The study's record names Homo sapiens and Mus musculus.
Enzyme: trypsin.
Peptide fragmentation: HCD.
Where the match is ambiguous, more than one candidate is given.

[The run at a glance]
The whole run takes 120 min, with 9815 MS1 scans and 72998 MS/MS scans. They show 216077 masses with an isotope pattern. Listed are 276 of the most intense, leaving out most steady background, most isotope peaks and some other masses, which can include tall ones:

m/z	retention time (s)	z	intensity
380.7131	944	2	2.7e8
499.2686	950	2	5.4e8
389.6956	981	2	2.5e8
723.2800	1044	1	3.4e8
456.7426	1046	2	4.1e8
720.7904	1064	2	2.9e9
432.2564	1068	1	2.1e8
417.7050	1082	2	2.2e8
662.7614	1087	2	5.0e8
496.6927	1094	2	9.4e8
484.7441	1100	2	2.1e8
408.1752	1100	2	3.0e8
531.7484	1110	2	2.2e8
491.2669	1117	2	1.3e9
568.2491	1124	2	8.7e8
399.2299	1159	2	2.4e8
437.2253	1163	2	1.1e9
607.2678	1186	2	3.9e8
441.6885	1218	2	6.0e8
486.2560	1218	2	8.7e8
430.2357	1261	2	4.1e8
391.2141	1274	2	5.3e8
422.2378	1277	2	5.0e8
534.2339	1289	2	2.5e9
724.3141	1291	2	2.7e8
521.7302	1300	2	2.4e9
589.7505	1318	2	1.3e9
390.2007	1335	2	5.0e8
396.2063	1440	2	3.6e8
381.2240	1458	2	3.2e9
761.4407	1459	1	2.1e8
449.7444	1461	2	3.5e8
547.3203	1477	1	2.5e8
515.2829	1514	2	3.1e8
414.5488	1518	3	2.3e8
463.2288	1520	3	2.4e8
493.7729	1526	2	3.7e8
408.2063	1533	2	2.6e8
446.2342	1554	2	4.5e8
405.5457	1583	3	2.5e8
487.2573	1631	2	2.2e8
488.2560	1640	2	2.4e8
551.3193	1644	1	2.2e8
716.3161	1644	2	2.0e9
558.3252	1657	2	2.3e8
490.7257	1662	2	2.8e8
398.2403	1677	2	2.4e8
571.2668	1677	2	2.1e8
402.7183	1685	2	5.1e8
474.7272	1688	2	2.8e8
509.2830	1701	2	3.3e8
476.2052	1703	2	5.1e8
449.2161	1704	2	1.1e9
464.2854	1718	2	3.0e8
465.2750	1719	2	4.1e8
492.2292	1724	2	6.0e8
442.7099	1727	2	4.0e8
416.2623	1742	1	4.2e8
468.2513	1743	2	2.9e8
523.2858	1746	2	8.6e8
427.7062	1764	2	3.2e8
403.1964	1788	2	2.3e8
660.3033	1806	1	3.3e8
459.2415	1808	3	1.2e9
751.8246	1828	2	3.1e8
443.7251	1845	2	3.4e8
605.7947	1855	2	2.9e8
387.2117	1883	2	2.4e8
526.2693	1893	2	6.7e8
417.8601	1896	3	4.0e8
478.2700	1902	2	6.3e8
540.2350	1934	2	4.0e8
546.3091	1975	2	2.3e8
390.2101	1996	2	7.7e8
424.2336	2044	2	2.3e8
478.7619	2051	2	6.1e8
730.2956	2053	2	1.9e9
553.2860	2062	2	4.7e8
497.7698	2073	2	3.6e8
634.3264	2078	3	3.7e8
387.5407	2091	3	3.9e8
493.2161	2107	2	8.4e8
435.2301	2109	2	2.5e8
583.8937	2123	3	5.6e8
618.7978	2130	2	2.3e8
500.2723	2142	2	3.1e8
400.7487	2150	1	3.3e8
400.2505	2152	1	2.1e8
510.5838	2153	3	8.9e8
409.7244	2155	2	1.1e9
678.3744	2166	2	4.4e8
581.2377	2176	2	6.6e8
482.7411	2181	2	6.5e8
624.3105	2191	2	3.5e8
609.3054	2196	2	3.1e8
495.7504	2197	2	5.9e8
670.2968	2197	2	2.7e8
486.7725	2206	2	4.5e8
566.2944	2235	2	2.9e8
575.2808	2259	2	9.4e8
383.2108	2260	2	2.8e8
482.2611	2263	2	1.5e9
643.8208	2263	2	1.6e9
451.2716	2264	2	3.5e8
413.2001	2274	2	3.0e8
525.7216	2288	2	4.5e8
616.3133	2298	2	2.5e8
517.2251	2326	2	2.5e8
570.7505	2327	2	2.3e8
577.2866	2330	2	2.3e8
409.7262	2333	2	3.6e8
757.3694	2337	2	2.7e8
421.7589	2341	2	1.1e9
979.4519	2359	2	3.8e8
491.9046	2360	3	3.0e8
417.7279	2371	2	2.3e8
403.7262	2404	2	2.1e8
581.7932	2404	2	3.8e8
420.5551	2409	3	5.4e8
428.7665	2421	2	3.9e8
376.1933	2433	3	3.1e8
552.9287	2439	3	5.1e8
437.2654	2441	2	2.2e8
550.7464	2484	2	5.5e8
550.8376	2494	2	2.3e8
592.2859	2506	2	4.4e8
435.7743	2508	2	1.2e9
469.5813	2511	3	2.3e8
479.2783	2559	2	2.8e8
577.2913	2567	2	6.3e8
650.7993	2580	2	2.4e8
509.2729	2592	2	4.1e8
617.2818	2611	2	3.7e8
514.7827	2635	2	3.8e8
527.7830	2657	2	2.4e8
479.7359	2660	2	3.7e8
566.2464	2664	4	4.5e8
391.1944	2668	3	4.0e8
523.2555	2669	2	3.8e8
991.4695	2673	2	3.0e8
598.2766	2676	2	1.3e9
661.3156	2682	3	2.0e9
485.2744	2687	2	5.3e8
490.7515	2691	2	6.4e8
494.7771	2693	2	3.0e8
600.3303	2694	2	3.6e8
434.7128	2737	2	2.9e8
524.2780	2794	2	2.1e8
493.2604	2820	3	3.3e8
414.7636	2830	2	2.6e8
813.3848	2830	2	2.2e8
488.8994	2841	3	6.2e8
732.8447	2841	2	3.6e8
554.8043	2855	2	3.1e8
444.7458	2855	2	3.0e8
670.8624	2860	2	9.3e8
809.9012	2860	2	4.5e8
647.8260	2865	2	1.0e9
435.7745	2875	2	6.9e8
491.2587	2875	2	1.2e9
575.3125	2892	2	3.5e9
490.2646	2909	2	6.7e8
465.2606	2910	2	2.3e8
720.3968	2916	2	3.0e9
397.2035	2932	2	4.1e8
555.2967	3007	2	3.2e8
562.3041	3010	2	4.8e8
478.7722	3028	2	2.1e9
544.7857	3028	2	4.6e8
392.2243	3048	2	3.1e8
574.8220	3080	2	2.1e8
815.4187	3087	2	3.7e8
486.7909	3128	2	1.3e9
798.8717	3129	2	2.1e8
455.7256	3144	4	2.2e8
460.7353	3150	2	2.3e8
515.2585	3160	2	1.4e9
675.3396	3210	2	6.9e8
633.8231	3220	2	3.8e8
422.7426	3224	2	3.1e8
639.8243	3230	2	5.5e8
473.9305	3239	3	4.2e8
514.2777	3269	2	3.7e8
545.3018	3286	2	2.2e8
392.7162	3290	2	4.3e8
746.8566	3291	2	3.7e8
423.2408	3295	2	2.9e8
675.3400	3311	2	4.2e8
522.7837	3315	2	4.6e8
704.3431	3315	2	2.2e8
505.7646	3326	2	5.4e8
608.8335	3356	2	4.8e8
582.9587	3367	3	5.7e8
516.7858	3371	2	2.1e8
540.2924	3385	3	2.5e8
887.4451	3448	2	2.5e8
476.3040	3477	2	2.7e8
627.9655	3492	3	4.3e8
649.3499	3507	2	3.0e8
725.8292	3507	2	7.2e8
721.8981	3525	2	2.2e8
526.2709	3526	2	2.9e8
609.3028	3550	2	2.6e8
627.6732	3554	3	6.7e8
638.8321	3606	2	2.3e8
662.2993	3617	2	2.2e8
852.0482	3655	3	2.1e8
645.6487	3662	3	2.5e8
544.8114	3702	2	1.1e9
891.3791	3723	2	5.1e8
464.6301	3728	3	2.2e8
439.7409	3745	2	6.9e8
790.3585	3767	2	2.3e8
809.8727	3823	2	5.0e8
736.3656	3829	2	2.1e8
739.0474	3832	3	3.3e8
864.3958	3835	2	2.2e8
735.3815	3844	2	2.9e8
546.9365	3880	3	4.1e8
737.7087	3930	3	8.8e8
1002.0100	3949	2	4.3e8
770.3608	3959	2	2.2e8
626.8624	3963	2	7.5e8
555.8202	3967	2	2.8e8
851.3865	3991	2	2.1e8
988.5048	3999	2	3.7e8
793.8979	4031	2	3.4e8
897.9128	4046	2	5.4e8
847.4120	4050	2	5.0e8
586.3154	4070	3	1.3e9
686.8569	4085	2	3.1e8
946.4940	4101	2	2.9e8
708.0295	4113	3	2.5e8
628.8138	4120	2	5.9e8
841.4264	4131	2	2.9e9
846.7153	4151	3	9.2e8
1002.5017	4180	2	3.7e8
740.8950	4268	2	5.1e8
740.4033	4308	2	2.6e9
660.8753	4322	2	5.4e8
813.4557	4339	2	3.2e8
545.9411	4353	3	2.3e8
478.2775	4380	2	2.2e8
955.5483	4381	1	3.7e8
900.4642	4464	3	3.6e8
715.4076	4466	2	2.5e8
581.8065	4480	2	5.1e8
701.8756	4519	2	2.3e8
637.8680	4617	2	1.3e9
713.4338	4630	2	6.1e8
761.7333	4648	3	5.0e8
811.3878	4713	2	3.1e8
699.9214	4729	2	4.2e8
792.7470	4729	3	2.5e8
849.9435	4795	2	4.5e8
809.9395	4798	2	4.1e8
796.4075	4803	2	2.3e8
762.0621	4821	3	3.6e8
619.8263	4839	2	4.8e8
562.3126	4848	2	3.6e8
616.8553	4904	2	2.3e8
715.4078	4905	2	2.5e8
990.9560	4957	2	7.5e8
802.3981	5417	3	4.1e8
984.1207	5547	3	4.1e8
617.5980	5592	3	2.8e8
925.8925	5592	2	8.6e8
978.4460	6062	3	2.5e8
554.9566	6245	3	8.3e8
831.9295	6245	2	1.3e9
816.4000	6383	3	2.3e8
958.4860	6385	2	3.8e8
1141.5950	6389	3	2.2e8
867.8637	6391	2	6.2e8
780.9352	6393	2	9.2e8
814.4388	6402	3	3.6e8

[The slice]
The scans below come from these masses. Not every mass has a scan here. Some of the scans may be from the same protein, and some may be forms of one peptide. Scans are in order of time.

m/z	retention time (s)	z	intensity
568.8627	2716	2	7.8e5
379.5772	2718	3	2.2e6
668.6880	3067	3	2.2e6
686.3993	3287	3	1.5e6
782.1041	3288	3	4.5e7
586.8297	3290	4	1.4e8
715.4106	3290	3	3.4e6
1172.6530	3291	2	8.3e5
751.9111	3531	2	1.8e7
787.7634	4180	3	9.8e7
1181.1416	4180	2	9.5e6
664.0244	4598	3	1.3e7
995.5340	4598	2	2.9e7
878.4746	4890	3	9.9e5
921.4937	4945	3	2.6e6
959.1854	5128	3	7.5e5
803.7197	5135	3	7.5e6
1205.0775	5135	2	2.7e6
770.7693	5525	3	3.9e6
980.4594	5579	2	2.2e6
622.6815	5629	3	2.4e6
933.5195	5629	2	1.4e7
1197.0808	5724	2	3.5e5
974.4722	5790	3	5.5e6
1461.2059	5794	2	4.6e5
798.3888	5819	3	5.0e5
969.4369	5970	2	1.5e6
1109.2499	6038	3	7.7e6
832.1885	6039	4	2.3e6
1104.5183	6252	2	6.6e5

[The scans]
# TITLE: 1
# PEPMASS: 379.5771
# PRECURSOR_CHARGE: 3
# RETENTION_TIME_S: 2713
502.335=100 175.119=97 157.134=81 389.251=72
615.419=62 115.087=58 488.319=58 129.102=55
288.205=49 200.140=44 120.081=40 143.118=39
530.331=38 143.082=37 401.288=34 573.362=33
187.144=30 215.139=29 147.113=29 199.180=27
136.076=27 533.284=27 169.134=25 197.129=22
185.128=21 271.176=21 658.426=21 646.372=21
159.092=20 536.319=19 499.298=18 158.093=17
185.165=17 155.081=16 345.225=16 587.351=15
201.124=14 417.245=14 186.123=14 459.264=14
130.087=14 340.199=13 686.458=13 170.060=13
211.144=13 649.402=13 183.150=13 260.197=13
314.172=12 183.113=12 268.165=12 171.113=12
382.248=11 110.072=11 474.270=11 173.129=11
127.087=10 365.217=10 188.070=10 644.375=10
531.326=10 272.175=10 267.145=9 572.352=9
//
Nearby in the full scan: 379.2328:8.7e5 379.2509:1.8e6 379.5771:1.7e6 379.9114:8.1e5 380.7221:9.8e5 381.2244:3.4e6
Top candidate: GKPVPGLVTLR
Chance of being right: 0.99
Fragment assignments: 175.12 (y1) | 389.25 (y3) | 488.32 (y4) | 288.21 (y2) | 271.18 (y2-NH3) | 658.43 (y6) | 536.32 (b6) | 158.09 (y1-NH3) | 186.12 (b2) | 649.40 (b7) | 183.11 (b4-NH3++) | 268.17 (internal PGL) | 382.25 (b4) | 365.22 (b4-NH3)

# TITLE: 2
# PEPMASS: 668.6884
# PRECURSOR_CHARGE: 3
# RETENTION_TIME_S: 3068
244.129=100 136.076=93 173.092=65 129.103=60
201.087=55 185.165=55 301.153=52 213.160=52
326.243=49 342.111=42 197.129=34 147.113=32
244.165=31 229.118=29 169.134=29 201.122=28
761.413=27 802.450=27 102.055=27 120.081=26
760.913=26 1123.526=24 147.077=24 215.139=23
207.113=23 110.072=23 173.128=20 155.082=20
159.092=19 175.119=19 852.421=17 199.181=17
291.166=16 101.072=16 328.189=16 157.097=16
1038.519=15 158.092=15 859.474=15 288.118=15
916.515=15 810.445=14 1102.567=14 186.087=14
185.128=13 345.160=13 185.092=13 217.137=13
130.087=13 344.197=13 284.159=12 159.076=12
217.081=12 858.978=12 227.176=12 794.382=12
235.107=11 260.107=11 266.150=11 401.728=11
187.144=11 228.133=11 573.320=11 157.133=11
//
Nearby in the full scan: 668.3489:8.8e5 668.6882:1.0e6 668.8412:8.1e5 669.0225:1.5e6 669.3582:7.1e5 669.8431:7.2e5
Top candidate: AESPVFVQTDKPIYKPGQ
Chance of being right: 0.85
Fragment assignments: 136.08 (imm Y) | 173.09 (a2) | 201.09 (b2) | 301.15 (y3) | 761.41 (y13++ iso1) | 802.45 (y7) | 102.06 (imm E) | 120.08 (imm F) | 760.91 (y13++) | 147.08 (y1) | 101.07 (imm Q) | 859.47 (y15++ iso1) | 288.12 (b3) | 810.45 (y14++) | 186.09 (y2-H2O) | 344.20 (internal PVF) | 284.16 (internal SPV) | 858.98 (y15++) | 266.15 (internal SPV-H2O) | 401.73 (y7++)

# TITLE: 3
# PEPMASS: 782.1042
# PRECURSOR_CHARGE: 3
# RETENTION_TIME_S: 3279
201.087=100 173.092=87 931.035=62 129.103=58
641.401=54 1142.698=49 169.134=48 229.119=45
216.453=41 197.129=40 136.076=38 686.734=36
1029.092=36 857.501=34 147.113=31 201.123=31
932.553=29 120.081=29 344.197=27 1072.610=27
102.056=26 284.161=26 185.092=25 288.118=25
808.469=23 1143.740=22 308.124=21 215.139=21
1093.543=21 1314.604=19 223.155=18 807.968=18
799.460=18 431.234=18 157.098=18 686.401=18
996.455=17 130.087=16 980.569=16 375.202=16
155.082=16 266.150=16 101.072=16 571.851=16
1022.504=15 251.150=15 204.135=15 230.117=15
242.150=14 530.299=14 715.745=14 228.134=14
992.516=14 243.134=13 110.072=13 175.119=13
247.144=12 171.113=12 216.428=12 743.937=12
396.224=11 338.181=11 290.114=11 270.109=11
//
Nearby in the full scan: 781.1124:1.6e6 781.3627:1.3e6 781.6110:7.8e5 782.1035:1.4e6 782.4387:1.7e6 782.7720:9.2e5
Compared with scan 2, this peptide measures about 340.25 Da heavier. The peaks in common include scan 2's b2 and b3. Moved by the same mass, divided by the ion's charge: that scan's y3 to 641.40 (y6 here), y7 to 1142.70 (y10 here), y7++ to 571.85 (y10++ here), y13++ to 931.04 (y16++ here), y14++ to 980.57 (y17++ here).
Top candidate: AESPVFVQTDKPIYKPGQIVK
Chance of being right: 0.99
Fragment assignments: 201.09 (b2) | 173.09 (a2) | 931.04 (y16++) | 129.10 (y1-H2O) | 641.40 (y6) | 1142.70 (y10) | 169.13 (internal PV-CO) | 197.13 (internal PV) | 136.08 (imm Y) | 686.73 (y18+++ iso1) | 1029.09 (y18++) | 857.50 (y15++) | 147.11 (y1) | 932.55 (y8) | 120.08 (imm F) | 344.20 (internal PVF) | 1072.61 (y19++) | 102.06 (imm E) | 284.16 (internal SPV) | 185.09 (internal SP) | 288.12 (b3) | 808.47 (y14++ iso1) | 807.97 (y14++) | 799.46 (y14-NH3++) | 157.10 (internal SP-CO) | 686.40 (y18+++) | 130.09 (y1-NH3) | 980.57 (y17++) | 375.20 (internal FVQ) | 155.08 (internal PG) | 266.15 (internal SPV-H2O) | 101.07 (imm Q) | 571.85 (y10++) | 242.15 (internal QI) | 228.13 (internal VQ) | 247.14 (internal VF) | 743.94 (y13++) | 396.22 (internal PGQI) | 270.11 (b3-H2O)

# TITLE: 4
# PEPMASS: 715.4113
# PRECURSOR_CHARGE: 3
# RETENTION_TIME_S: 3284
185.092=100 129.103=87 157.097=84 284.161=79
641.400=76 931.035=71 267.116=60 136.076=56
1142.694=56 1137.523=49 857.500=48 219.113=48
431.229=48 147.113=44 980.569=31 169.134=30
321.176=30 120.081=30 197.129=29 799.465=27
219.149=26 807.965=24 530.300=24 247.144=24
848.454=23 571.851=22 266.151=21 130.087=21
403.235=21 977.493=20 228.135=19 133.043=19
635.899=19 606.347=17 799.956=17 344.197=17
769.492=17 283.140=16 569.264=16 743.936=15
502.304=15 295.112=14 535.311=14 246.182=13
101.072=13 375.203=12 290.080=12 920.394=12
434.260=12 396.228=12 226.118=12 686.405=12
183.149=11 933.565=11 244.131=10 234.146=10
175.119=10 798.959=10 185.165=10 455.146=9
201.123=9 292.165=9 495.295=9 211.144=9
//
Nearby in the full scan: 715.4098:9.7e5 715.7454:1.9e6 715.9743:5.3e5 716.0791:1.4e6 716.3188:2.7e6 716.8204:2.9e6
Compared with scan 3, the neutral mass is about 200.08 Da lighter. Shared peaks include scan 3's y6, y10, y10++, y13++, y14++, y15++, y16++ and y17++.
Top candidate: SPVFVQTDKPIYKPGQIVK
Chance of being right: 0.99
Fragment assignments: 185.09 (b2) | 129.10 (y1-H2O) | 157.10 (a2) | 284.16 (b3) | 641.40 (y6) | 931.04 (y16++) | 136.08 (imm Y) | 1142.69 (y10) | 857.50 (y15++) | 431.23 (b4) | 147.11 (y1) | 980.57 (y17++) | 169.13 (internal PV-CO) | 120.08 (imm F) | 197.13 (internal PV) | 219.15 (internal VF-CO) | 807.97 (y14++) | 530.30 (b5) | 247.14 (internal VF) | 571.85 (y10++) | 266.15 (b3-H2O) | 130.09 (y1-NH3) | 403.24 (a4) | 228.14 (internal VQ) | 635.90 (y11++) | 344.20 (internal PVF) | 769.49 (y7) | 283.14 (internal PGQ) | 743.94 (y13++) | 502.30 (a5) | 246.18 (y2) | 101.07 (imm Q) | 375.20 (internal FVQ) | 183.15 (internal PI-CO) | 244.13 (internal DK) | 798.96 (y14-H2O++) | 292.17 (internal YK) | 495.30 (internal PGQIV) | 211.14 (internal PI)

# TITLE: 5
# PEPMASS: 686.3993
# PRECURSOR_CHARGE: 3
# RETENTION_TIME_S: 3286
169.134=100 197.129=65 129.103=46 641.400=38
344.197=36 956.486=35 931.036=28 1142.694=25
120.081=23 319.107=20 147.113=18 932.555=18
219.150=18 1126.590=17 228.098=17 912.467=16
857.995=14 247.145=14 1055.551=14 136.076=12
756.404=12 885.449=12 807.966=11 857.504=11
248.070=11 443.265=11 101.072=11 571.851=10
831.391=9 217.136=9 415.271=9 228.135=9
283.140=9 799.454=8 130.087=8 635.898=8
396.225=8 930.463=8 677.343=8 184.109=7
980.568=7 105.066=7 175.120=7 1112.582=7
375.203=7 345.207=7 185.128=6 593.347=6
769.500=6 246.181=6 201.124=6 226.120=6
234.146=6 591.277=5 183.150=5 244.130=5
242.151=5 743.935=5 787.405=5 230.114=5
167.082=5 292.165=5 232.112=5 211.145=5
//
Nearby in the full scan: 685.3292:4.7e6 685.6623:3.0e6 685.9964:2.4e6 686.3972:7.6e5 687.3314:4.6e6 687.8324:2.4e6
Relative to scan 4, this peptide measures about 87.04 Da lighter. Recurring here: that scan's y10, y10++, y11++, y13++, y14++, y15++, y16++ and y17++. Moved by the same mass: that scan's b3 to 197.13 (b2 here), b4 to 344.20 (b3 here), b5 to 443.27 (b4 here).
Top candidate: PVFVQTDKPIYKPGQIVK
Chance of being right: 0.99
Fragment assignments: 169.13 (a2) | 197.13 (b2) | 129.10 (y1-H2O) | 641.40 (y6) | 344.20 (b3) | 931.04 (y16++) | 1142.69 (y10) | 120.08 (imm F) | 147.11 (y1) | 932.56 (y8) | 219.15 (internal VF-CO) | 247.15 (internal VF) | 136.08 (imm Y) | 807.97 (y14++) | 857.50 (y15++) | 443.27 (b4) | 101.07 (imm Q) | 571.85 (y10++) | 415.27 (a4) | 228.14 (internal VQ) | 283.14 (internal PGQ) | 799.45 (y14-NH3++) | 130.09 (y1-NH3) | 635.90 (y11++) | 396.23 (internal PGQI) | 980.57 (y17++) | 375.20 (internal FVQ) | 769.50 (y7) | 246.18 (y2) | 183.15 (internal PI-CO) | 244.13 (internal DK) | 242.15 (internal QI) | 743.94 (y13++) | 787.41 (b7) | 230.11 (internal QT) | 292.17 (internal YK) | 211.15 (internal PI)

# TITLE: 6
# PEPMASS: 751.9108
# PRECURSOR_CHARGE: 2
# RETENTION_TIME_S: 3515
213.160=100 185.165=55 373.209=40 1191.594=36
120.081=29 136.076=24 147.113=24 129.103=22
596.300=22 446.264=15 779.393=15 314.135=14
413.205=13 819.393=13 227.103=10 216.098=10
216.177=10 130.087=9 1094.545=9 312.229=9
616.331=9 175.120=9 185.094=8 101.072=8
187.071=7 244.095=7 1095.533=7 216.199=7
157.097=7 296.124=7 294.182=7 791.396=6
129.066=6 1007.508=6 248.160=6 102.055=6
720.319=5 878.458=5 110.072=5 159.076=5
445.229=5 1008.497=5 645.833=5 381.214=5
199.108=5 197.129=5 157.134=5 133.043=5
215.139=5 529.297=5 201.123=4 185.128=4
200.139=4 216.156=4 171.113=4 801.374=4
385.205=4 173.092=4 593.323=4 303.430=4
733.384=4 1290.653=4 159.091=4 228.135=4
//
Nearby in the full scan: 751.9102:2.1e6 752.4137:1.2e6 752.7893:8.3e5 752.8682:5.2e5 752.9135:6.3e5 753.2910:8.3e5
Top candidate: VLVPSEVYSGVPEK
Chance of being right: 0.99
Fragment assignments: 213.16 (b2) | 185.17 (a2) | 373.21 (y3) | 1191.59 (y11) | 136.08 (imm Y) | 147.11 (y1) | 129.10 (y1-H2O) | 596.30 (y11++) | 779.39 (y7) | 314.14 (internal PSE) | 413.21 (internal VPSE) | 227.10 (internal PE) | 130.09 (y1-NH3) | 1094.55 (y10) | 312.23 (b3) | 616.33 (y6) | 185.09 (internal PS) | 157.10 (internal GV) | 296.12 (internal PSE-H2O) | 1007.51 (y9) | 102.06 (imm E) | 878.46 (y8) | 645.83 (y12++) | 199.11 (internal PE-CO) | 197.13 (internal VP) | 529.30 (y5) | 1290.65 (y12)

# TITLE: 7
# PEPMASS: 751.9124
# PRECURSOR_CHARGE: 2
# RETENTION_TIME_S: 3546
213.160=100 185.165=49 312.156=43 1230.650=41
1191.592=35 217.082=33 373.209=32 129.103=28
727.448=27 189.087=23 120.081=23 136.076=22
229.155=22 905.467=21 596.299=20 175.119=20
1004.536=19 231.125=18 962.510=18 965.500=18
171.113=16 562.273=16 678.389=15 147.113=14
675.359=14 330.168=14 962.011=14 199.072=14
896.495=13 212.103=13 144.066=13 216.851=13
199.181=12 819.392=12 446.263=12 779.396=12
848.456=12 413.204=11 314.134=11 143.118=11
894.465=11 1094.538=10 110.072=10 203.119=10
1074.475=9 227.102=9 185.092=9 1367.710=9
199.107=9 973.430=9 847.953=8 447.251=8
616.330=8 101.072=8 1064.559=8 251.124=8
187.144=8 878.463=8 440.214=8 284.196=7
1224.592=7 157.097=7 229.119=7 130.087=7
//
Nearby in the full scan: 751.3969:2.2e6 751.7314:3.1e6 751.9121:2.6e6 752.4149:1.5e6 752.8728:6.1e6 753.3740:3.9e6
Same precursor as scan 6. The peaks in common include scan 6's y1, y3, y6, y7, y8, y10, y11 and y11++.
Top candidate: VLVPSEVYSGVPEK
Chance of being right: 0.98
Fragment assignments: 213.16 (b2) | 185.17 (a2) | 1191.59 (y11) | 373.21 (y3) | 129.10 (y1-H2O) | 136.08 (imm Y) | 596.30 (y11++) | 147.11 (y1) | 779.40 (y7) | 413.20 (internal VPSE) | 314.13 (internal PSE) | 1094.54 (y10) | 616.33 (y6) | 878.46 (y8) | 130.09 (y1-NH3)

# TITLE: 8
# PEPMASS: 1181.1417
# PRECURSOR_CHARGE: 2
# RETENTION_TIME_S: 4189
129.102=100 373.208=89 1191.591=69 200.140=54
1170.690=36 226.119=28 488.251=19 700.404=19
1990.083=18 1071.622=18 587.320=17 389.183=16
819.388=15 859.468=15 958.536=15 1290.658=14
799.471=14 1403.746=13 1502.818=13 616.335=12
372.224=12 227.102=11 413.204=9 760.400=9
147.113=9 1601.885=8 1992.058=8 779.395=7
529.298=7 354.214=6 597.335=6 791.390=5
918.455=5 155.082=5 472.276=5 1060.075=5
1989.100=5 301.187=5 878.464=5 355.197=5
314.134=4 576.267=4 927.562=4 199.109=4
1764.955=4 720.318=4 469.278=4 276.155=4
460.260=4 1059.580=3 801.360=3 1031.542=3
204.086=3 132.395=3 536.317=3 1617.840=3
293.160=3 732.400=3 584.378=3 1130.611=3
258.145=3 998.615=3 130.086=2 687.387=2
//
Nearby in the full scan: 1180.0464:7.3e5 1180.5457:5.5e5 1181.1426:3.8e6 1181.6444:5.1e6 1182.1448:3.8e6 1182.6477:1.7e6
Against scan 7, the neutral mass is about 858.46 Da heavier. The peaks in common include scan 7's y1, y3, y6, y7, y8 and y11. Shifted by that mass: that scan's b2 to 1071.62 (b10 here).
Top candidate: ATAKPQYVVLVPSEVYSGVPEK
Chance of being right: 0.99
Fragment assignments: 129.10 (y1-H2O) | 373.21 (y3) | 1191.59 (y11) | 200.14 (internal AK) | 1170.69 (b11) | 226.12 (b3-H2O) | 488.25 (internal PQYV) | 700.40 (internal PQYVVL) | 1071.62 (b10) | 587.32 (internal PQYVV) | 389.18 (internal PQY) | 859.47 (b8) | 958.54 (b9) | 1290.66 (y12) | 1403.75 (y13) | 1502.82 (y14) | 616.34 (y6) | 372.22 (b4) | 227.10 (internal PE) | 413.20 (internal VPSE) | 760.40 (b7) | 147.11 (y1) | 1601.89 (y15) | 779.40 (y7) | 529.30 (y5) | 354.21 (b4-H2O) | 597.34 (b6) | 155.08 (b2-H2O) | 472.28 (y4) | 1060.08 (y19++ iso1) | 301.19 (internal TAK) | 878.46 (y8) | 355.20 (b4-NH3) | 314.13 (internal PSE) | 576.27 (internal PSEVY) | 199.11 (internal PE-CO) | 1764.96 (y16) | 469.28 (b5) | 276.16 (y2) | 1059.58 (y19++) | 732.40 (a7) | 258.15 (y2-H2O) | 130.09 (y1-NH3)

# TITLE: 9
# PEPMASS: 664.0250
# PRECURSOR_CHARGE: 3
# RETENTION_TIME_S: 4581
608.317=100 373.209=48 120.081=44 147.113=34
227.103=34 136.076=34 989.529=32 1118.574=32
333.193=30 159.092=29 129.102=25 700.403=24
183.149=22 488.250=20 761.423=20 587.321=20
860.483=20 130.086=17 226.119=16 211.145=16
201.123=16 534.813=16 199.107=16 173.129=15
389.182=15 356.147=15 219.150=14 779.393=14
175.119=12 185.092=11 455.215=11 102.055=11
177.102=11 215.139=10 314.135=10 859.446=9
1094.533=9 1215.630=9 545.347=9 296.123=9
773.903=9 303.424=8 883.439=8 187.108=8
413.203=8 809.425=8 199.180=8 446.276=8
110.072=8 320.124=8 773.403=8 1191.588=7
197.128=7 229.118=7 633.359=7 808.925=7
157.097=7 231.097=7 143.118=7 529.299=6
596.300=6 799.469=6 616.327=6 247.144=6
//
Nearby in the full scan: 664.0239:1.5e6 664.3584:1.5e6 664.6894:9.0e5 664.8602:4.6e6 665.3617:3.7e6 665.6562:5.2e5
Against scan 8, the neutral mass is about 371.22 Da lighter. Recurring here: that scan's y1, y3, y5, y6, y7 and y11. Shifted by that mass: that scan's b6 to 226.12 (b2 here), b7 to 389.18 (b3 here), b8 to 488.25 (b4 here), b9 to 587.32 (b5 here), b10 to 700.40 (b6 here).
Top candidate: PQYVVLVPSEVYSGVPEK
Chance of being right: 0.99
Fragment assignments: 373.21 (y3) | 147.11 (y1) | 136.08 (imm Y) | 129.10 (y1-H2O) | 700.40 (b6) | 488.25 (b4) | 587.32 (b5) | 130.09 (y1-NH3) | 226.12 (b2) | 389.18 (b3) | 779.39 (y7) | 102.06 (imm E) | 314.14 (internal PSE) | 1094.53 (y10) | 296.12 (internal PSE-H2O) | 187.11 (y3++) | 413.20 (internal VPSE) | 1191.59 (y11) | 529.30 (y5) | 596.30 (y11++) | 799.47 (b7) | 616.33 (y6)

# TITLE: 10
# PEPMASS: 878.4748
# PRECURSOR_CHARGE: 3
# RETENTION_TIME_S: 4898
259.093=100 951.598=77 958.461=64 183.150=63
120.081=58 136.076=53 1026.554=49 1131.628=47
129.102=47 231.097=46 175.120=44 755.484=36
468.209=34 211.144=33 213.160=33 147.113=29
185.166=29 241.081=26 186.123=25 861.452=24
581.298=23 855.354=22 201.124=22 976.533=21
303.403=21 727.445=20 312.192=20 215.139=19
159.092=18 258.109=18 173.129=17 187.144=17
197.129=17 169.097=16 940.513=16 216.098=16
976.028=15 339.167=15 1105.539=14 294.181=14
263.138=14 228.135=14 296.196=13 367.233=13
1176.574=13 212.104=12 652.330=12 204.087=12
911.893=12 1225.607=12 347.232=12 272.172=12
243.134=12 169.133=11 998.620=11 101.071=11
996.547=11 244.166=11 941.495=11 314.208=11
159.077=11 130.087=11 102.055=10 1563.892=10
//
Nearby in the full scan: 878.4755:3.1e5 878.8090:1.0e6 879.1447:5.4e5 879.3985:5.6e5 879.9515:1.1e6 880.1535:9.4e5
Top candidate: EELPITAC[Carbamidomethyl]GVYTYGKPVPGLVTLR
Chance of being right: 0.90
Fragment assignments: 259.09 (b2) | 951.60 (y9) | 136.08 (imm Y) | 1026.55 (y19++) | 1131.63 (y21++) | 231.10 (a2) | 175.12 (y1) | 755.48 (y7) | 241.08 (b2-H2O) | 186.12 (y3-H2O++) | 976.53 (y18++ iso1) | 312.19 (internal PIT) | 940.51 (y17++) | 976.03 (y18++) | 294.18 (internal PVP) | 296.20 (internal LVT-H2O) | 367.23 (internal VPGL) | 314.21 (internal LVT) | 102.06 (a1) | 1563.89 (y14)

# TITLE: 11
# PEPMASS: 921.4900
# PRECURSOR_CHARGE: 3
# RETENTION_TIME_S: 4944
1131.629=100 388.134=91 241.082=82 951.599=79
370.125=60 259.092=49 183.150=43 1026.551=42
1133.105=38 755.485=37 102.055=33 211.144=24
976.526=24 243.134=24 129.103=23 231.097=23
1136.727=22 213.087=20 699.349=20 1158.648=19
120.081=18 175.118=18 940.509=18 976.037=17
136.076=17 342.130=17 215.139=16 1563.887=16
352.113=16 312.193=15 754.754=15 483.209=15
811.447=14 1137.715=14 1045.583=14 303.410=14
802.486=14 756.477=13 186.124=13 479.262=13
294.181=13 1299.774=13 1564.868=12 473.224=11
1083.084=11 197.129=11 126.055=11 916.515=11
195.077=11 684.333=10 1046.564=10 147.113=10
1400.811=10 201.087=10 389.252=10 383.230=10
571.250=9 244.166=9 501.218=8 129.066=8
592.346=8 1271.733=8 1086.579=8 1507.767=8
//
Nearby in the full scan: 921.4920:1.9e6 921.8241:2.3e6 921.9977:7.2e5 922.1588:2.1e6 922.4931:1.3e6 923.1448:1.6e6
Relative to scan 10, this peptide measures about 129.05 Da heavier. Shared peaks include that scan's y1, y7, y9, y14, y17++, y18++, y19++ and y21++.
Top candidate: EEELPITAC[Carbamidomethyl]GVYTYGKPVPGLVTLR
Chance of being right: 0.99
Fragment assignments: 1131.63 (y21++) | 388.13 (b3) | 241.08 (b2-H2O) | 951.60 (y9) | 370.13 (b3-H2O) | 259.09 (b2) | 183.15 (internal LP-CO) | 1026.55 (y19++) | 755.49 (y7) | 102.06 (a1) | 211.14 (internal LP) | 243.13 (internal EL) | 231.10 (a2) | 1136.73 (y11) | 175.12 (y1) | 940.51 (y17++) | 976.04 (y18++) | 136.08 (imm Y) | 215.14 (internal IT) | 1563.89 (y14) | 312.19 (internal PIT) | 483.21 (b4-H2O) | 186.12 (y3-H2O++) | 294.18 (internal PVP) | 1299.77 (y12) | 473.22 (a4) | 1083.08 (y20++) | 197.13 (internal PV) | 1400.81 (y13) | 389.25 (y3) | 383.23 (internal PITA) | 501.22 (b4)

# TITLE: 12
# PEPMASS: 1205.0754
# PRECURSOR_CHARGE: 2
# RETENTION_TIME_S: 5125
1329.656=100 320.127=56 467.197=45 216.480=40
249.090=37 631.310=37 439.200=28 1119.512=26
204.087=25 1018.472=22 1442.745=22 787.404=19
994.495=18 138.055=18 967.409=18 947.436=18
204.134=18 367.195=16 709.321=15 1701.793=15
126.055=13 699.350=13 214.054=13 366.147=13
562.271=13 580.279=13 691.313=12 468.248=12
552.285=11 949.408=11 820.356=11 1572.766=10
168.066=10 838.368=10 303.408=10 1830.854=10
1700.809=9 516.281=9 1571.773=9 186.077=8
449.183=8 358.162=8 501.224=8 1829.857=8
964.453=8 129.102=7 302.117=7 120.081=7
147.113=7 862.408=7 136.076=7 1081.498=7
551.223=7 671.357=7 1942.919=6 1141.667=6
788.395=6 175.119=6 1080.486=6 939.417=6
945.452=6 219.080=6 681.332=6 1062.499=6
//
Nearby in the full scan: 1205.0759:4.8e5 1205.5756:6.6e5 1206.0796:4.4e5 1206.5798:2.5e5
Top candidate: TM[Oxidation]AFLEEELPITAC[Carbamidomethyl]GVYTYGK
Chance of being right: 0.99
Fragment assignments: 1329.66 (y12) | 320.13 (b3) | 467.20 (b4) | 249.09 (b2) | 631.31 (y5) | 439.20 (a4) | 1119.51 (y10) | 1018.47 (y9) | 1442.75 (y13) | 787.40 (y7) | 967.41 (b8) | 947.44 (y8) | 204.13 (y2) | 367.20 (y3) | 709.32 (b6) | 366.15 (internal M[Oxidation]AF) | 562.27 (b5-H2O) | 580.28 (b5) | 691.31 (b6-H2O) | 468.25 (y4) | 552.29 (a5) | 949.41 (b8-H2O) | 820.36 (b7-H2O) | 1572.77 (y14 iso1) | 838.37 (b7) | 1830.85 (y16 iso1) | 1700.81 (y15) | 516.28 (b5-CH4SO) | 1571.77 (y14) | 449.18 (b4-H2O) | 1829.86 (y16) | 129.10 (y1-H2O) | 302.12 (b3-H2O) | 120.08 (imm F) | 147.11 (y1) | 136.08 (imm Y) | 1081.50 (b9 iso1) | 1942.92 (y17) | 1080.49 (b9) | 939.42 (a8) | 219.08 (internal M[Oxidation]A) | 681.33 (a6) | 1062.50 (b9-H2O)

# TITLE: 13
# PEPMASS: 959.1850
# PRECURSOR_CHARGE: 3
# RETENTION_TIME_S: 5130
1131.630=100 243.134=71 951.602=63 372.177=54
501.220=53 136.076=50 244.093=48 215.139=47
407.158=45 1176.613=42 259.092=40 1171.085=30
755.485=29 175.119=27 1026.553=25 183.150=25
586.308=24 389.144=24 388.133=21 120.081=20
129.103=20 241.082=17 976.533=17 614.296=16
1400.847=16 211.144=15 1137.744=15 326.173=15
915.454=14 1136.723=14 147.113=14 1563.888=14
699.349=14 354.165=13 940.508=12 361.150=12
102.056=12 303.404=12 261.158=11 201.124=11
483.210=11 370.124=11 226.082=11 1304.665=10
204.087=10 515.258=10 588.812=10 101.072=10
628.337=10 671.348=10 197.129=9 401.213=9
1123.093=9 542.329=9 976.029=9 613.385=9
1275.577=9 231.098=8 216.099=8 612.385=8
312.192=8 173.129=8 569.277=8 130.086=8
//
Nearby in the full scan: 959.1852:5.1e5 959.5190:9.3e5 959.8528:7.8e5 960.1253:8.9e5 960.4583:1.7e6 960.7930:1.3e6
Compared with scan 11, the neutral mass is about 113.08 Da heavier. The peaks in common include that scan's y7, y9, y11, y14, y17++, y18++, y19++ and y21++. Moved by the same mass: that scan's b2 to 372.18 (b3 here), b3 to 501.22 (b4 here), b4 to 614.30 (b5 here).
Top candidate: LEEELPITAC[Carbamidomethyl]GVYTYGKPVPGLVTLR
Chance of being right: 0.99
Fragment assignments: 1131.63 (y21++) | 243.13 (b2) | 951.60 (y9) | 372.18 (b3) | 501.22 (b4) | 136.08 (imm Y) | 215.14 (a2) | 259.09 (internal EE) | 755.49 (y7) | 175.12 (y1) | 1026.55 (y19++) | 183.15 (internal LP-CO) | 586.31 (a5) | 388.13 (internal EEE) | 241.08 (internal EE-H2O) | 976.53 (y18++ iso1) | 614.30 (b5) | 1400.85 (y13) | 211.14 (internal LP) | 1136.72 (y11) | 1563.89 (y14) | 354.17 (b3-H2O) | 940.51 (y17++) | 102.06 (imm E) | 201.12 (internal VT) | 483.21 (b4-H2O) | 370.12 (internal EEE-H2O) | 197.13 (internal PV) | 1123.09 (y21-NH3++) | 976.03 (y18++) | 231.10 (internal EE-CO) | 312.19 (internal PIT) | 173.13 (internal VT-CO)

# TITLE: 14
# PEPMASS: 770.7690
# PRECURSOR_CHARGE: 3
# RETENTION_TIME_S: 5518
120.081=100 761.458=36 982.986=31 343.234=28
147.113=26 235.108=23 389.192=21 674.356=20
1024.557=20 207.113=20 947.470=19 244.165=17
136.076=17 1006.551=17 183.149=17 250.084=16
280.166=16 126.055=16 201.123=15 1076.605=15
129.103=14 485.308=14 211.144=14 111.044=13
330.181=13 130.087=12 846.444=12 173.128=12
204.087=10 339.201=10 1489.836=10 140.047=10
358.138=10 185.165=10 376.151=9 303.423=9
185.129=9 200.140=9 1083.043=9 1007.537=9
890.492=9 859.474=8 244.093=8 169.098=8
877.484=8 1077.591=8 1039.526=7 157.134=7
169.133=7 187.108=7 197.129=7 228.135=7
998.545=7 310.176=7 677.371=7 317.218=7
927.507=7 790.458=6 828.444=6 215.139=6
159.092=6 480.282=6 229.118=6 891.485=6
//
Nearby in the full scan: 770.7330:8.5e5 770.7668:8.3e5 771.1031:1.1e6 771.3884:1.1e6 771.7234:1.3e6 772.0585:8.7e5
Top candidate: LAGGLHQLSFPLSVEPALGIYK
Chance of being right: 0.99
Fragment assignments: 120.08 (imm F) | 761.46 (y7) | 147.11 (y1) | 1024.56 (b10) | 136.08 (imm Y) | 1006.55 (y18++) | 1076.61 (y10) | 129.10 (y1-H2O) | 330.18 (b7-H2O++) | 130.09 (y1-NH3) | 339.20 (internal PALG) | 185.13 (b2) | 1007.54 (b10-NH3) | 890.49 (y8) | 859.47 (b17++) | 877.48 (b9) | 157.13 (a2) | 228.14 (internal GGL) | 310.18 (y2) | 677.37 (b7) | 790.46 (b8) | 480.28 (y4)

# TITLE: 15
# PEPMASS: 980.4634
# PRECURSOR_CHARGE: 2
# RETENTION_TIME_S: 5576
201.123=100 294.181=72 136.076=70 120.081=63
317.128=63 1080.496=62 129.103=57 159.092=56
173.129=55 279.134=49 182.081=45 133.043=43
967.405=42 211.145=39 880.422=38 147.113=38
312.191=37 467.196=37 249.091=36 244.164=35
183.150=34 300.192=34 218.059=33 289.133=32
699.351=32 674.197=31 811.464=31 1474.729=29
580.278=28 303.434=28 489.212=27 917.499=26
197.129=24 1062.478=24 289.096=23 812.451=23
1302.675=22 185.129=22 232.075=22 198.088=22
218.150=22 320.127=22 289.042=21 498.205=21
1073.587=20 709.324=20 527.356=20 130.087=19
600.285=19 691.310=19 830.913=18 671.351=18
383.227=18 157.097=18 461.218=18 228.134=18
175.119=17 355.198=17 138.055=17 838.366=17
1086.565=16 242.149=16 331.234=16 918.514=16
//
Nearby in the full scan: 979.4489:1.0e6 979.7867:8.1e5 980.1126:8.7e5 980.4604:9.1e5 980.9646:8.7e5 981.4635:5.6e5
Against scan 12, this peptide measures about 449.22 Da lighter. Shared peaks include scan 12's b2, b3, b4, b5, b6, b7, b8 and b9. Moved by the same mass: scan 12's y5 to 182.08 (y1 here), y8 to 498.21 (y4 here), y12 to 880.42 (y8 here).
Top candidate: TM[Oxidation]AFLEEELPITAC[Carbamidomethyl]GVY
Chance of being right: 0.99
Fragment assignments: 294.18 (internal PIT-H2O) | 136.08 (imm Y) | 120.08 (imm F) | 317.13 (internal C[Carbamidomethyl]GV) | 1080.50 (b9) | 182.08 (y1) | 133.04 (imm C(cam)) | 967.41 (b8) | 880.42 (y8) | 312.19 (internal PIT) | 467.20 (b4) | 249.09 (b2) | 580.28 (b5) | 1062.48 (b9-H2O) | 289.10 (internal AC[Carbamidomethyl]G) | 320.13 (b3) | 498.21 (y4) | 709.32 (b6) | 600.29 (internal PITAC[Carbamidomethyl]G) | 691.31 (b6-H2O) | 383.23 (internal PITA) | 838.37 (b7)

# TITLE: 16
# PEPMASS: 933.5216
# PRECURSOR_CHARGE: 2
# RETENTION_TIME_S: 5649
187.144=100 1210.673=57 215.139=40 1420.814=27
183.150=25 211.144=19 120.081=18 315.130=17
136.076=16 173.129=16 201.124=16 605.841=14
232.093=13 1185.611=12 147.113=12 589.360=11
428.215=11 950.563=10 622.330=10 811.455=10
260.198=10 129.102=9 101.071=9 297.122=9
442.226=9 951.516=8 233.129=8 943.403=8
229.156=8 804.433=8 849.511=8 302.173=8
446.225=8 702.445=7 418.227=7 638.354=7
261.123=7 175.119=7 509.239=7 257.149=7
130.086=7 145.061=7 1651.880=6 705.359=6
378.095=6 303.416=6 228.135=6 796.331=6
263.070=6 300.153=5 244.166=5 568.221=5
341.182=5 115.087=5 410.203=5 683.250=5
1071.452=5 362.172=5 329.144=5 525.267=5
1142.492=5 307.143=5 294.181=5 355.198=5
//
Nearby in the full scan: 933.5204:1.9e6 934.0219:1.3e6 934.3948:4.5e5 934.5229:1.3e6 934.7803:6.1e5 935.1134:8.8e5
Top candidate: TISGSPLPYTFITVEIK
Chance of being right: 0.99
Fragment assignments: 187.14 (a2) | 1210.67 (y10) | 215.14 (b2) | 1420.81 (y12) | 183.15 (internal PL-CO) | 211.14 (internal PL) | 120.08 (imm F) | 136.08 (imm Y) | 173.13 (internal IS-CO) | 201.12 (internal IS) | 605.84 (y10++) | 232.09 (internal SGS) | 147.11 (y1) | 589.36 (y5) | 428.22 (b5-H2O) | 950.56 (y8) | 260.20 (y2) | 129.10 (y1-H2O) | 233.13 (internal PY-CO) | 849.51 (y7) | 302.17 (b3) | 446.23 (b5) | 702.45 (y6) | 638.35 (b7-H2O) | 261.12 (internal PY) | 509.24 (internal PYTF) | 130.09 (y1-NH3) | 145.06 (internal SG) | 1651.88 (y15) | 341.18 (b4-H2O) | 362.17 (internal PYT) | 329.14 (internal SGSP) | 525.27 (b6-H2O) | 355.20 (internal GSPL)

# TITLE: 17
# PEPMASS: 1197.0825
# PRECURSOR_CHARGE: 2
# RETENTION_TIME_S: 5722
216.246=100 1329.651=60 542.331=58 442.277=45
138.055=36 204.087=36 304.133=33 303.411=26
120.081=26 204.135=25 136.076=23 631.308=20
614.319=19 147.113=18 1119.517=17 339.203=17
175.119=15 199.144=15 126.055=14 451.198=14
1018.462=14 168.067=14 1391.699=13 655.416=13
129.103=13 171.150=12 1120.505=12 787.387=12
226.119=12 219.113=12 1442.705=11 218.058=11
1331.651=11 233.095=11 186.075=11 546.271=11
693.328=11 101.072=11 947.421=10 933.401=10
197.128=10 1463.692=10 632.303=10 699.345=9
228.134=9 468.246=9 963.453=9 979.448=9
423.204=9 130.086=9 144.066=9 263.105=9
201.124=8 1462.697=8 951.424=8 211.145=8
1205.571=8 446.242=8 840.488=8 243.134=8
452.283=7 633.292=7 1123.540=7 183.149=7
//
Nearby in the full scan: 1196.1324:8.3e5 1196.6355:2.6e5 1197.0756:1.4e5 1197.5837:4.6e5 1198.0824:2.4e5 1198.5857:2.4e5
Compared with scan 12, the neutral mass is about 15.99 Da lighter. Recurring here: scan 12's y2, y4, y5, y7, y8, y9, y10 and y12. Moved by the same mass: scan 12's b3 to 304.13, b6 to 693.33, b8 to 951.42.
Top candidate: TMAFLEEELPITAC[Carbamidomethyl]GVYTYGK
Chance of being right: 0.99
Fragment assignments: 1329.65 (y12) | 304.13 (b3) | 120.08 (imm F) | 204.14 (y2) | 136.08 (imm Y) | 631.31 (y5) | 147.11 (y1) | 1119.52 (y10) | 451.20 (b4) | 1018.46 (y9) | 129.10 (y1-H2O) | 787.39 (y7) | 233.10 (b2) | 546.27 (b5-H2O) | 693.33 (b6) | 947.42 (y8) | 933.40 (b8-H2O) | 468.25 (y4) | 963.45 (y17-NH3++) | 423.20 (a4) | 130.09 (y1-NH3) | 951.42 (b8)

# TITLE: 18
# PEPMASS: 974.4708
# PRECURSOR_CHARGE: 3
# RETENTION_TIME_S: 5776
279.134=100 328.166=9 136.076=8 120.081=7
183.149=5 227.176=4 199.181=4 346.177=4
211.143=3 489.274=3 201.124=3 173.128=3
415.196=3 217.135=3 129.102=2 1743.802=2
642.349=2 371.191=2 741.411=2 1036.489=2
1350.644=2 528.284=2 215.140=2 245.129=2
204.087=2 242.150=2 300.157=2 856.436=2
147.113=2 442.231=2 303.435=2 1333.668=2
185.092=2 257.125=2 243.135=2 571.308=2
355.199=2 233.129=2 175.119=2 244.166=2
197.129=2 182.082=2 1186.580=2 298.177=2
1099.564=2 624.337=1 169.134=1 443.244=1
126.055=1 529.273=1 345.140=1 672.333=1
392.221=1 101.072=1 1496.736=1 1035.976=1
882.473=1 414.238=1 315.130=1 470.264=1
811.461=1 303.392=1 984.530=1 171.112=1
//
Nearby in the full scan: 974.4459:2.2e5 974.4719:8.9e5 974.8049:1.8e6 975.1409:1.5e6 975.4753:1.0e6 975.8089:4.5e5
Top candidate: LLTDQAVDKDSFYC[Carbamidomethyl]SPFTISGSPLPY
Chance of being right: 0.99
Fragment assignments: 279.13 (y2) | 328.17 (internal PFT-H2O) | 136.08 (imm Y) | 120.08 (imm F) | 183.15 (internal PL-CO) | 227.18 (b2) | 199.18 (a2) | 346.18 (internal PFT) | 211.14 (internal PL) | 489.27 (y4) | 201.12 (internal IS) | 173.13 (internal IS-CO) | 217.14 (internal PF-CO) | 1743.80 (b15) | 642.35 (b6) | 741.41 (b7) | 1036.49 (b18-NH3++) | 215.14 (internal LT) | 245.13 (internal PF) | 856.44 (b8) | 1333.67 (b12) | 185.09 (internal SP) | 571.31 (b5) | 355.20 (internal GSPL) | 197.13 (internal LT-H2O) | 182.08 (y1) | 1186.58 (b11) | 298.18 (internal SPL) | 1099.56 (b10) | 624.34 (b6-H2O) | 443.24 (b4) | 345.14 (internal TDQ) | 392.22 (y3) | 101.07 (imm Q) | 1496.74 (b13) | 1035.98 (b18-H2O++) | 414.24 (internal AVDK) | 315.13 (internal DQA) | 984.53 (b9) | 171.11 (internal AV)

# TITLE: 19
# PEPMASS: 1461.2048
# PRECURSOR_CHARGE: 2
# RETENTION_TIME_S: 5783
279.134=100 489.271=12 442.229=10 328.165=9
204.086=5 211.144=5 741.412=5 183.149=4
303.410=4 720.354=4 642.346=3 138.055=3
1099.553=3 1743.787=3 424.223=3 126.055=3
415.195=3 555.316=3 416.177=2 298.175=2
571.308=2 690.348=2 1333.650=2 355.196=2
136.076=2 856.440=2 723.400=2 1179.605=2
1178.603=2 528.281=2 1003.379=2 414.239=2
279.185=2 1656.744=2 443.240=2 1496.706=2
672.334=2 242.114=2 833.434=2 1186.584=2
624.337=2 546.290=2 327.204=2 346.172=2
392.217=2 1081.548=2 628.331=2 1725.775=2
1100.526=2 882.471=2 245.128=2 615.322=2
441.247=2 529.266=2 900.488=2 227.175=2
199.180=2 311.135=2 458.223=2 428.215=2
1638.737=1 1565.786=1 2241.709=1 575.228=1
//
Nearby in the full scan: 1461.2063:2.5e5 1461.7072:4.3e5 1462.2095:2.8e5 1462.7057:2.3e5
The same neutral mass as scan 18, at another charge and at about the same time. Shared peaks include that scan's b10, b11, b12, b13, b15, y2, y3 and y4.
Top candidate: LLTDQAVDKDSFYC[Carbamidomethyl]SPFTISGSPLPY
Chance of being right: 0.98
Fragment assignments: 279.13 (y2) | 489.27 (y4) | 328.17 (internal PFT-H2O) | 211.14 (internal PL) | 741.41 (b7) | 183.15 (internal PL-CO) | 720.35 (y7) | 642.35 (b6) | 1099.55 (b10) | 1743.79 (b15) | 416.18 (internal TDQA) | 298.18 (internal SPL) | 571.31 (b5) | 1333.65 (b12) | 355.20 (internal GSPL) | 136.08 (imm Y) | 856.44 (b8) | 723.40 (b7-H2O) | 1179.61 (y11 iso1) | 1178.60 (y11) | 1656.74 (b14) | 1496.71 (b13) | 242.11 (internal GSP) | 833.43 (y8) | 1186.58 (b11) | 624.34 (b6-H2O) | 546.29 (internal PFTIS) | 346.17 (internal PFT) | 392.22 (y3) | 1081.55 (y10) | 1725.78 (b15-H2O) | 245.13 (internal PF) | 615.32 (y6-H2O) | 227.18 (b2) | 199.18 (a2) | 458.22 (internal LTDQ) | 1638.74 (b14-H2O)

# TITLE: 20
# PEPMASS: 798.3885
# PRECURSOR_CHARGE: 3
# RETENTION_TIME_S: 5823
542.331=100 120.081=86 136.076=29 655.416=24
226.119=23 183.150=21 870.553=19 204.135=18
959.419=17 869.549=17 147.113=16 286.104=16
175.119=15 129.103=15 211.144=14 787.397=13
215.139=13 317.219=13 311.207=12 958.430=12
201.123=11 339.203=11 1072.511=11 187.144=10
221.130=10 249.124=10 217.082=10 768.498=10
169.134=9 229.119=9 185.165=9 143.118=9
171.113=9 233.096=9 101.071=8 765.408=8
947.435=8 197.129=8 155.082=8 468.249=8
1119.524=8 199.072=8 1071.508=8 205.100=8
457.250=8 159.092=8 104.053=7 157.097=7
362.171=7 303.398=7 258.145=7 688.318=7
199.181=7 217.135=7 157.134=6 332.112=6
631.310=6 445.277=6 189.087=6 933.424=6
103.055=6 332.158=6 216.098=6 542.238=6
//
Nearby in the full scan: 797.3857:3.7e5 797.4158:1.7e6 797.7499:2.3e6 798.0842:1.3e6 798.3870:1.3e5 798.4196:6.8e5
The same neutral mass as scan 17, in a different charge state, but 2 min later. Recurring here: that scan's b2, y1, y2, y4, y5, y7, y8 and y10.
Top candidate: TMAFLEEELPITAC[Carbamidomethyl]GVYTYGK
Chance of being right: 0.90
Fragment assignments: 120.08 (imm F) | 136.08 (imm Y) | 204.14 (y2) | 147.11 (y1) | 129.10 (y1-H2O) | 787.40 (y7) | 1072.51 (y19-NH3++) | 233.10 (b2) | 947.44 (y8) | 468.25 (y4) | 1119.52 (y10) | 205.10 (a2) | 104.05 (imm M) | 631.31 (y5)

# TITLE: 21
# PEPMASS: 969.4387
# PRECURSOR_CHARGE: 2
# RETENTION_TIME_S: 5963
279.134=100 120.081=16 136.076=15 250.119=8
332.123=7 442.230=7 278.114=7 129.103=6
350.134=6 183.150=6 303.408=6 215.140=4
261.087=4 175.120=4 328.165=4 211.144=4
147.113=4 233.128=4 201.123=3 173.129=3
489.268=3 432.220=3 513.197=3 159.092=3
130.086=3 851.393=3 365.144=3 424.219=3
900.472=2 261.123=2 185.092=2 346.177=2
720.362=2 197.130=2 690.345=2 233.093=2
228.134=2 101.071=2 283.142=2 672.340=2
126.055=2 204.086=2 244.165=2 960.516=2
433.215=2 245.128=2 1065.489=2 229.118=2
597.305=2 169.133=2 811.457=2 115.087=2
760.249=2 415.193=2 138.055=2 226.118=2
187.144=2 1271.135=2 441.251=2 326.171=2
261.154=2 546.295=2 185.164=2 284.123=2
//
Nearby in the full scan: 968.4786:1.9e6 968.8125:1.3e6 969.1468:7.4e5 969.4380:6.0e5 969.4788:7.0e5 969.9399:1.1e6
Relative to scan 18, the neutral mass is about 983.53 Da lighter. Recurring here: scan 18's y2 and y4. Moved by the same mass: that scan's b12 to 350.13 (b3 here), b13 to 513.20 (b4 here).
Top candidate: DSFYC[Carbamidomethyl]SPFTISGSPLPY
Chance of being right: 0.80
Fragment assignments: 279.13 (y2) | 120.08 (imm F) | 136.08 (imm Y) | 332.12 (b3-H2O) | 350.13 (b3) | 183.15 (internal PL-CO) | 215.14 (internal TI) | 328.17 (internal PFT-H2O) | 211.14 (internal PL) | 201.12 (internal IS) | 173.13 (internal IS-CO) | 489.27 (y4) | 513.20 (b4) | 261.12 (y2-H2O) | 185.09 (internal SP) | 346.18 (internal PFT) | 720.36 (y7) | 197.13 (internal TI-H2O) | 245.13 (internal PF) | 760.25 (b6) | 187.14 (internal TI-CO) | 546.30 (internal PFTIS)

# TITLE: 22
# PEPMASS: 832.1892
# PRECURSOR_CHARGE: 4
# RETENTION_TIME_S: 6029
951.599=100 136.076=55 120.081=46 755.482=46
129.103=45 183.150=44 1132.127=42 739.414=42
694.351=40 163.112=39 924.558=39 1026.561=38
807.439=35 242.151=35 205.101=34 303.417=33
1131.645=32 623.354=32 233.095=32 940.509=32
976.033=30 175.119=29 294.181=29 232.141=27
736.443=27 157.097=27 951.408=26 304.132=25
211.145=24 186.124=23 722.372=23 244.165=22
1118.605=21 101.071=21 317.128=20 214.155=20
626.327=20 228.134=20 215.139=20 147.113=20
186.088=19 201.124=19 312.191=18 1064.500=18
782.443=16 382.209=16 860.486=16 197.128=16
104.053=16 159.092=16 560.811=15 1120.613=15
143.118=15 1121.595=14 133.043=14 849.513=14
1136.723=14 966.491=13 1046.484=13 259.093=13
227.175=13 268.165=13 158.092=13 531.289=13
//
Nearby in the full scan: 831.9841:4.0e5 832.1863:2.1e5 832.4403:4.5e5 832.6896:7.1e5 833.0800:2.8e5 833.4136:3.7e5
Relative to scan 13, the neutral mass is about 450.19 Da heavier. Recurring here: scan 13's y1, y7, y9, y11, y17++, y18++ and y19++. Shifted by that mass: scan 13's b4 to 951.41 (b8 here), b5 to 1064.50 (b9 here).
Top candidate: TMAFLEEELPITAC[Carbamidomethyl]GVYTYGKPVPGLVTLR
Chance of being right: 0.90
Fragment assignments: 951.60 (y9) | 136.08 (imm Y) | 120.08 (imm F) | 755.48 (y7) | 1026.56 (y19++) | 205.10 (a2) | 233.10 (b2) | 940.51 (y17++) | 976.03 (y18++) | 175.12 (y1) | 294.18 (internal PVP) | 951.41 (b8) | 304.13 (b3) | 186.12 (y3-H2O++) | 317.13 (internal C[Carbamidomethyl]GV) | 312.19 (internal PIT) | 1064.50 (b9) | 782.44 (y14++) | 860.49 (y16++) | 104.05 (imm M) | 133.04 (imm C(cam)) | 1136.72 (y11) | 1046.48 (b9-H2O) | 268.17 (internal PGL) | 158.09 (y1-NH3)

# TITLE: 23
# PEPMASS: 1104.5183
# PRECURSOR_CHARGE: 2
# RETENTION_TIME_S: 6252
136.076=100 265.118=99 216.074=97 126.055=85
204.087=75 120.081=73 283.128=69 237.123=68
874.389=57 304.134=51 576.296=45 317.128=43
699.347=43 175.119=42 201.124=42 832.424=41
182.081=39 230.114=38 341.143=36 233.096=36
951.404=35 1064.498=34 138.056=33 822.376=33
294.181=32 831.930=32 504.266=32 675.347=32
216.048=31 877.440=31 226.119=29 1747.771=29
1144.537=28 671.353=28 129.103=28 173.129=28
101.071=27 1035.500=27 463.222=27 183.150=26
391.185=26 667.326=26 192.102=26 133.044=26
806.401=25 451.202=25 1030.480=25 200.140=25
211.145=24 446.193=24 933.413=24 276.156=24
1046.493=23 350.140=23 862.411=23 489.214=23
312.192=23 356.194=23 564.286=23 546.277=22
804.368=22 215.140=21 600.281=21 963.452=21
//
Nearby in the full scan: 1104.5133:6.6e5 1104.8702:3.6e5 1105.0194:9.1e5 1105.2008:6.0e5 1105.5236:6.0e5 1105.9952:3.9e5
Against scan 20, the neutral mass is about 185.12 Da lighter. Recurring here: that scan's b2. Moved by the same mass: that scan's y4 to 283.13 (y2 here), y5 to 446.19 (y3 here).
Top candidate: TMAFLEEELPITAC[Carbamidomethyl]GVYTY
Chance of being right: 0.99
Fragment assignments: 136.08 (imm Y) | 265.12 (y2-H2O) | 120.08 (imm F) | 283.13 (y2) | 304.13 (b3) | 317.13 (internal C[Carbamidomethyl]GV) | 182.08 (y1) | 233.10 (b2) | 1064.50 (b9) | 822.38 (b7) | 294.18 (internal PIT-H2O) | 1144.54 (y10) | 133.04 (imm C(cam)) | 451.20 (b4) | 446.19 (y3) | 1046.49 (b9-H2O) | 312.19 (internal PIT) | 564.29 (b5) | 546.28 (b5-H2O) | 804.37 (b7-H2O) | 600.28 (internal PITAC[Carbamidomethyl]G)

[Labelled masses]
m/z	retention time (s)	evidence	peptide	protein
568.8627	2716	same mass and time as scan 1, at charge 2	GKPVPGLVTLR	Pzp
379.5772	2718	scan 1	GKPVPGLVTLR	Pzp
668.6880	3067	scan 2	AESPVFVQTDKPIYKPGQ	Pzp
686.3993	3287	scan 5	PVFVQTDKPIYKPGQIVK	Pzp
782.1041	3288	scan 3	AESPVFVQTDKPIYKPGQIVK	Pzp
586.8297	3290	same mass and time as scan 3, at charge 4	AESPVFVQTDKPIYKPGQIVK	Pzp
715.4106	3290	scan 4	SPVFVQTDKPIYKPGQIVK	Pzp
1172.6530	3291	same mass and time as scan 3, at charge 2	AESPVFVQTDKPIYKPGQIVK	Pzp
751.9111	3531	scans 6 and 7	VLVPSEVYSGVPEK	Pzp
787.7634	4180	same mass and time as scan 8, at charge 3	ATAKPQYVVLVPSEVYSGVPEK	Pzp
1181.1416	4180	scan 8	ATAKPQYVVLVPSEVYSGVPEK	Pzp
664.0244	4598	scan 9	PQYVVLVPSEVYSGVPEK	Pzp
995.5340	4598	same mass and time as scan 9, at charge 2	PQYVVLVPSEVYSGVPEK	Pzp
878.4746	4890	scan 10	EELPITAC[Carbamidomethyl]GVYTYGKPVPGLVTLR	Pzp
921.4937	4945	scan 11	EEELPITAC[Carbamidomethyl]GVYTYGKPVPGLVTLR	Pzp
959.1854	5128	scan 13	LEEELPITAC[Carbamidomethyl]GVYTYGKPVPGLVTLR	Pzp
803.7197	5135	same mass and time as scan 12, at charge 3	TM[Oxidation]AFLEEELPITAC[Carbamidomethyl]GVYTYGK	Pzp
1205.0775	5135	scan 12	TM[Oxidation]AFLEEELPITAC[Carbamidomethyl]GVYTYGK	Pzp
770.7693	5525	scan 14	LAGGLHQLSFPLSVEPALGIYK	Pzp
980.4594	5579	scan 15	TM[Oxidation]AFLEEELPITAC[Carbamidomethyl]GVY	Pzp
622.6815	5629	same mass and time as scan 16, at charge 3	TISGSPLPYTFITVEIK	Pzp
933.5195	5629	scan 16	TISGSPLPYTFITVEIK	Pzp
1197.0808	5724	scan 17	TMAFLEEELPITAC[Carbamidomethyl]GVYTYGK	Pzp
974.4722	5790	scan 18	LLTDQAVDKDSFYC[Carbamidomethyl]SPFTISGSPLPY	Pzp
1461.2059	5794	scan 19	LLTDQAVDKDSFYC[Carbamidomethyl]SPFTISGSPLPY	Pzp
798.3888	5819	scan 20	TMAFLEEELPITAC[Carbamidomethyl]GVYTYGK	Pzp
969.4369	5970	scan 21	DSFYC[Carbamidomethyl]SPFTISGSPLPY (uncertain)	Pzp, if the peptide is right
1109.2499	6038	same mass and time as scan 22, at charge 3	TMAFLEEELPITAC[Carbamidomethyl]GVYTYGKPVPGLVTLR	Pzp
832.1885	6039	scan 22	TMAFLEEELPITAC[Carbamidomethyl]GVYTYGKPVPGLVTLR	Pzp
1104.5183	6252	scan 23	TMAFLEEELPITAC[Carbamidomethyl]GVYTY	Pzp

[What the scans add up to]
- Scans 1, 2, 3, 4, 5, 6, 7, 8, 9, 10, 11, 12, 13, 14, 15, 16, 17, 18, 19, 20, 22 and 23: 18 peptides of Pregnancy zone protein (Pzp, Q61838, Mus musculus). These scans cover residues 25-46, 73-106, 123-143, 181-202 and 236-265 of its 1495 residues. Scan 21 may belong here too.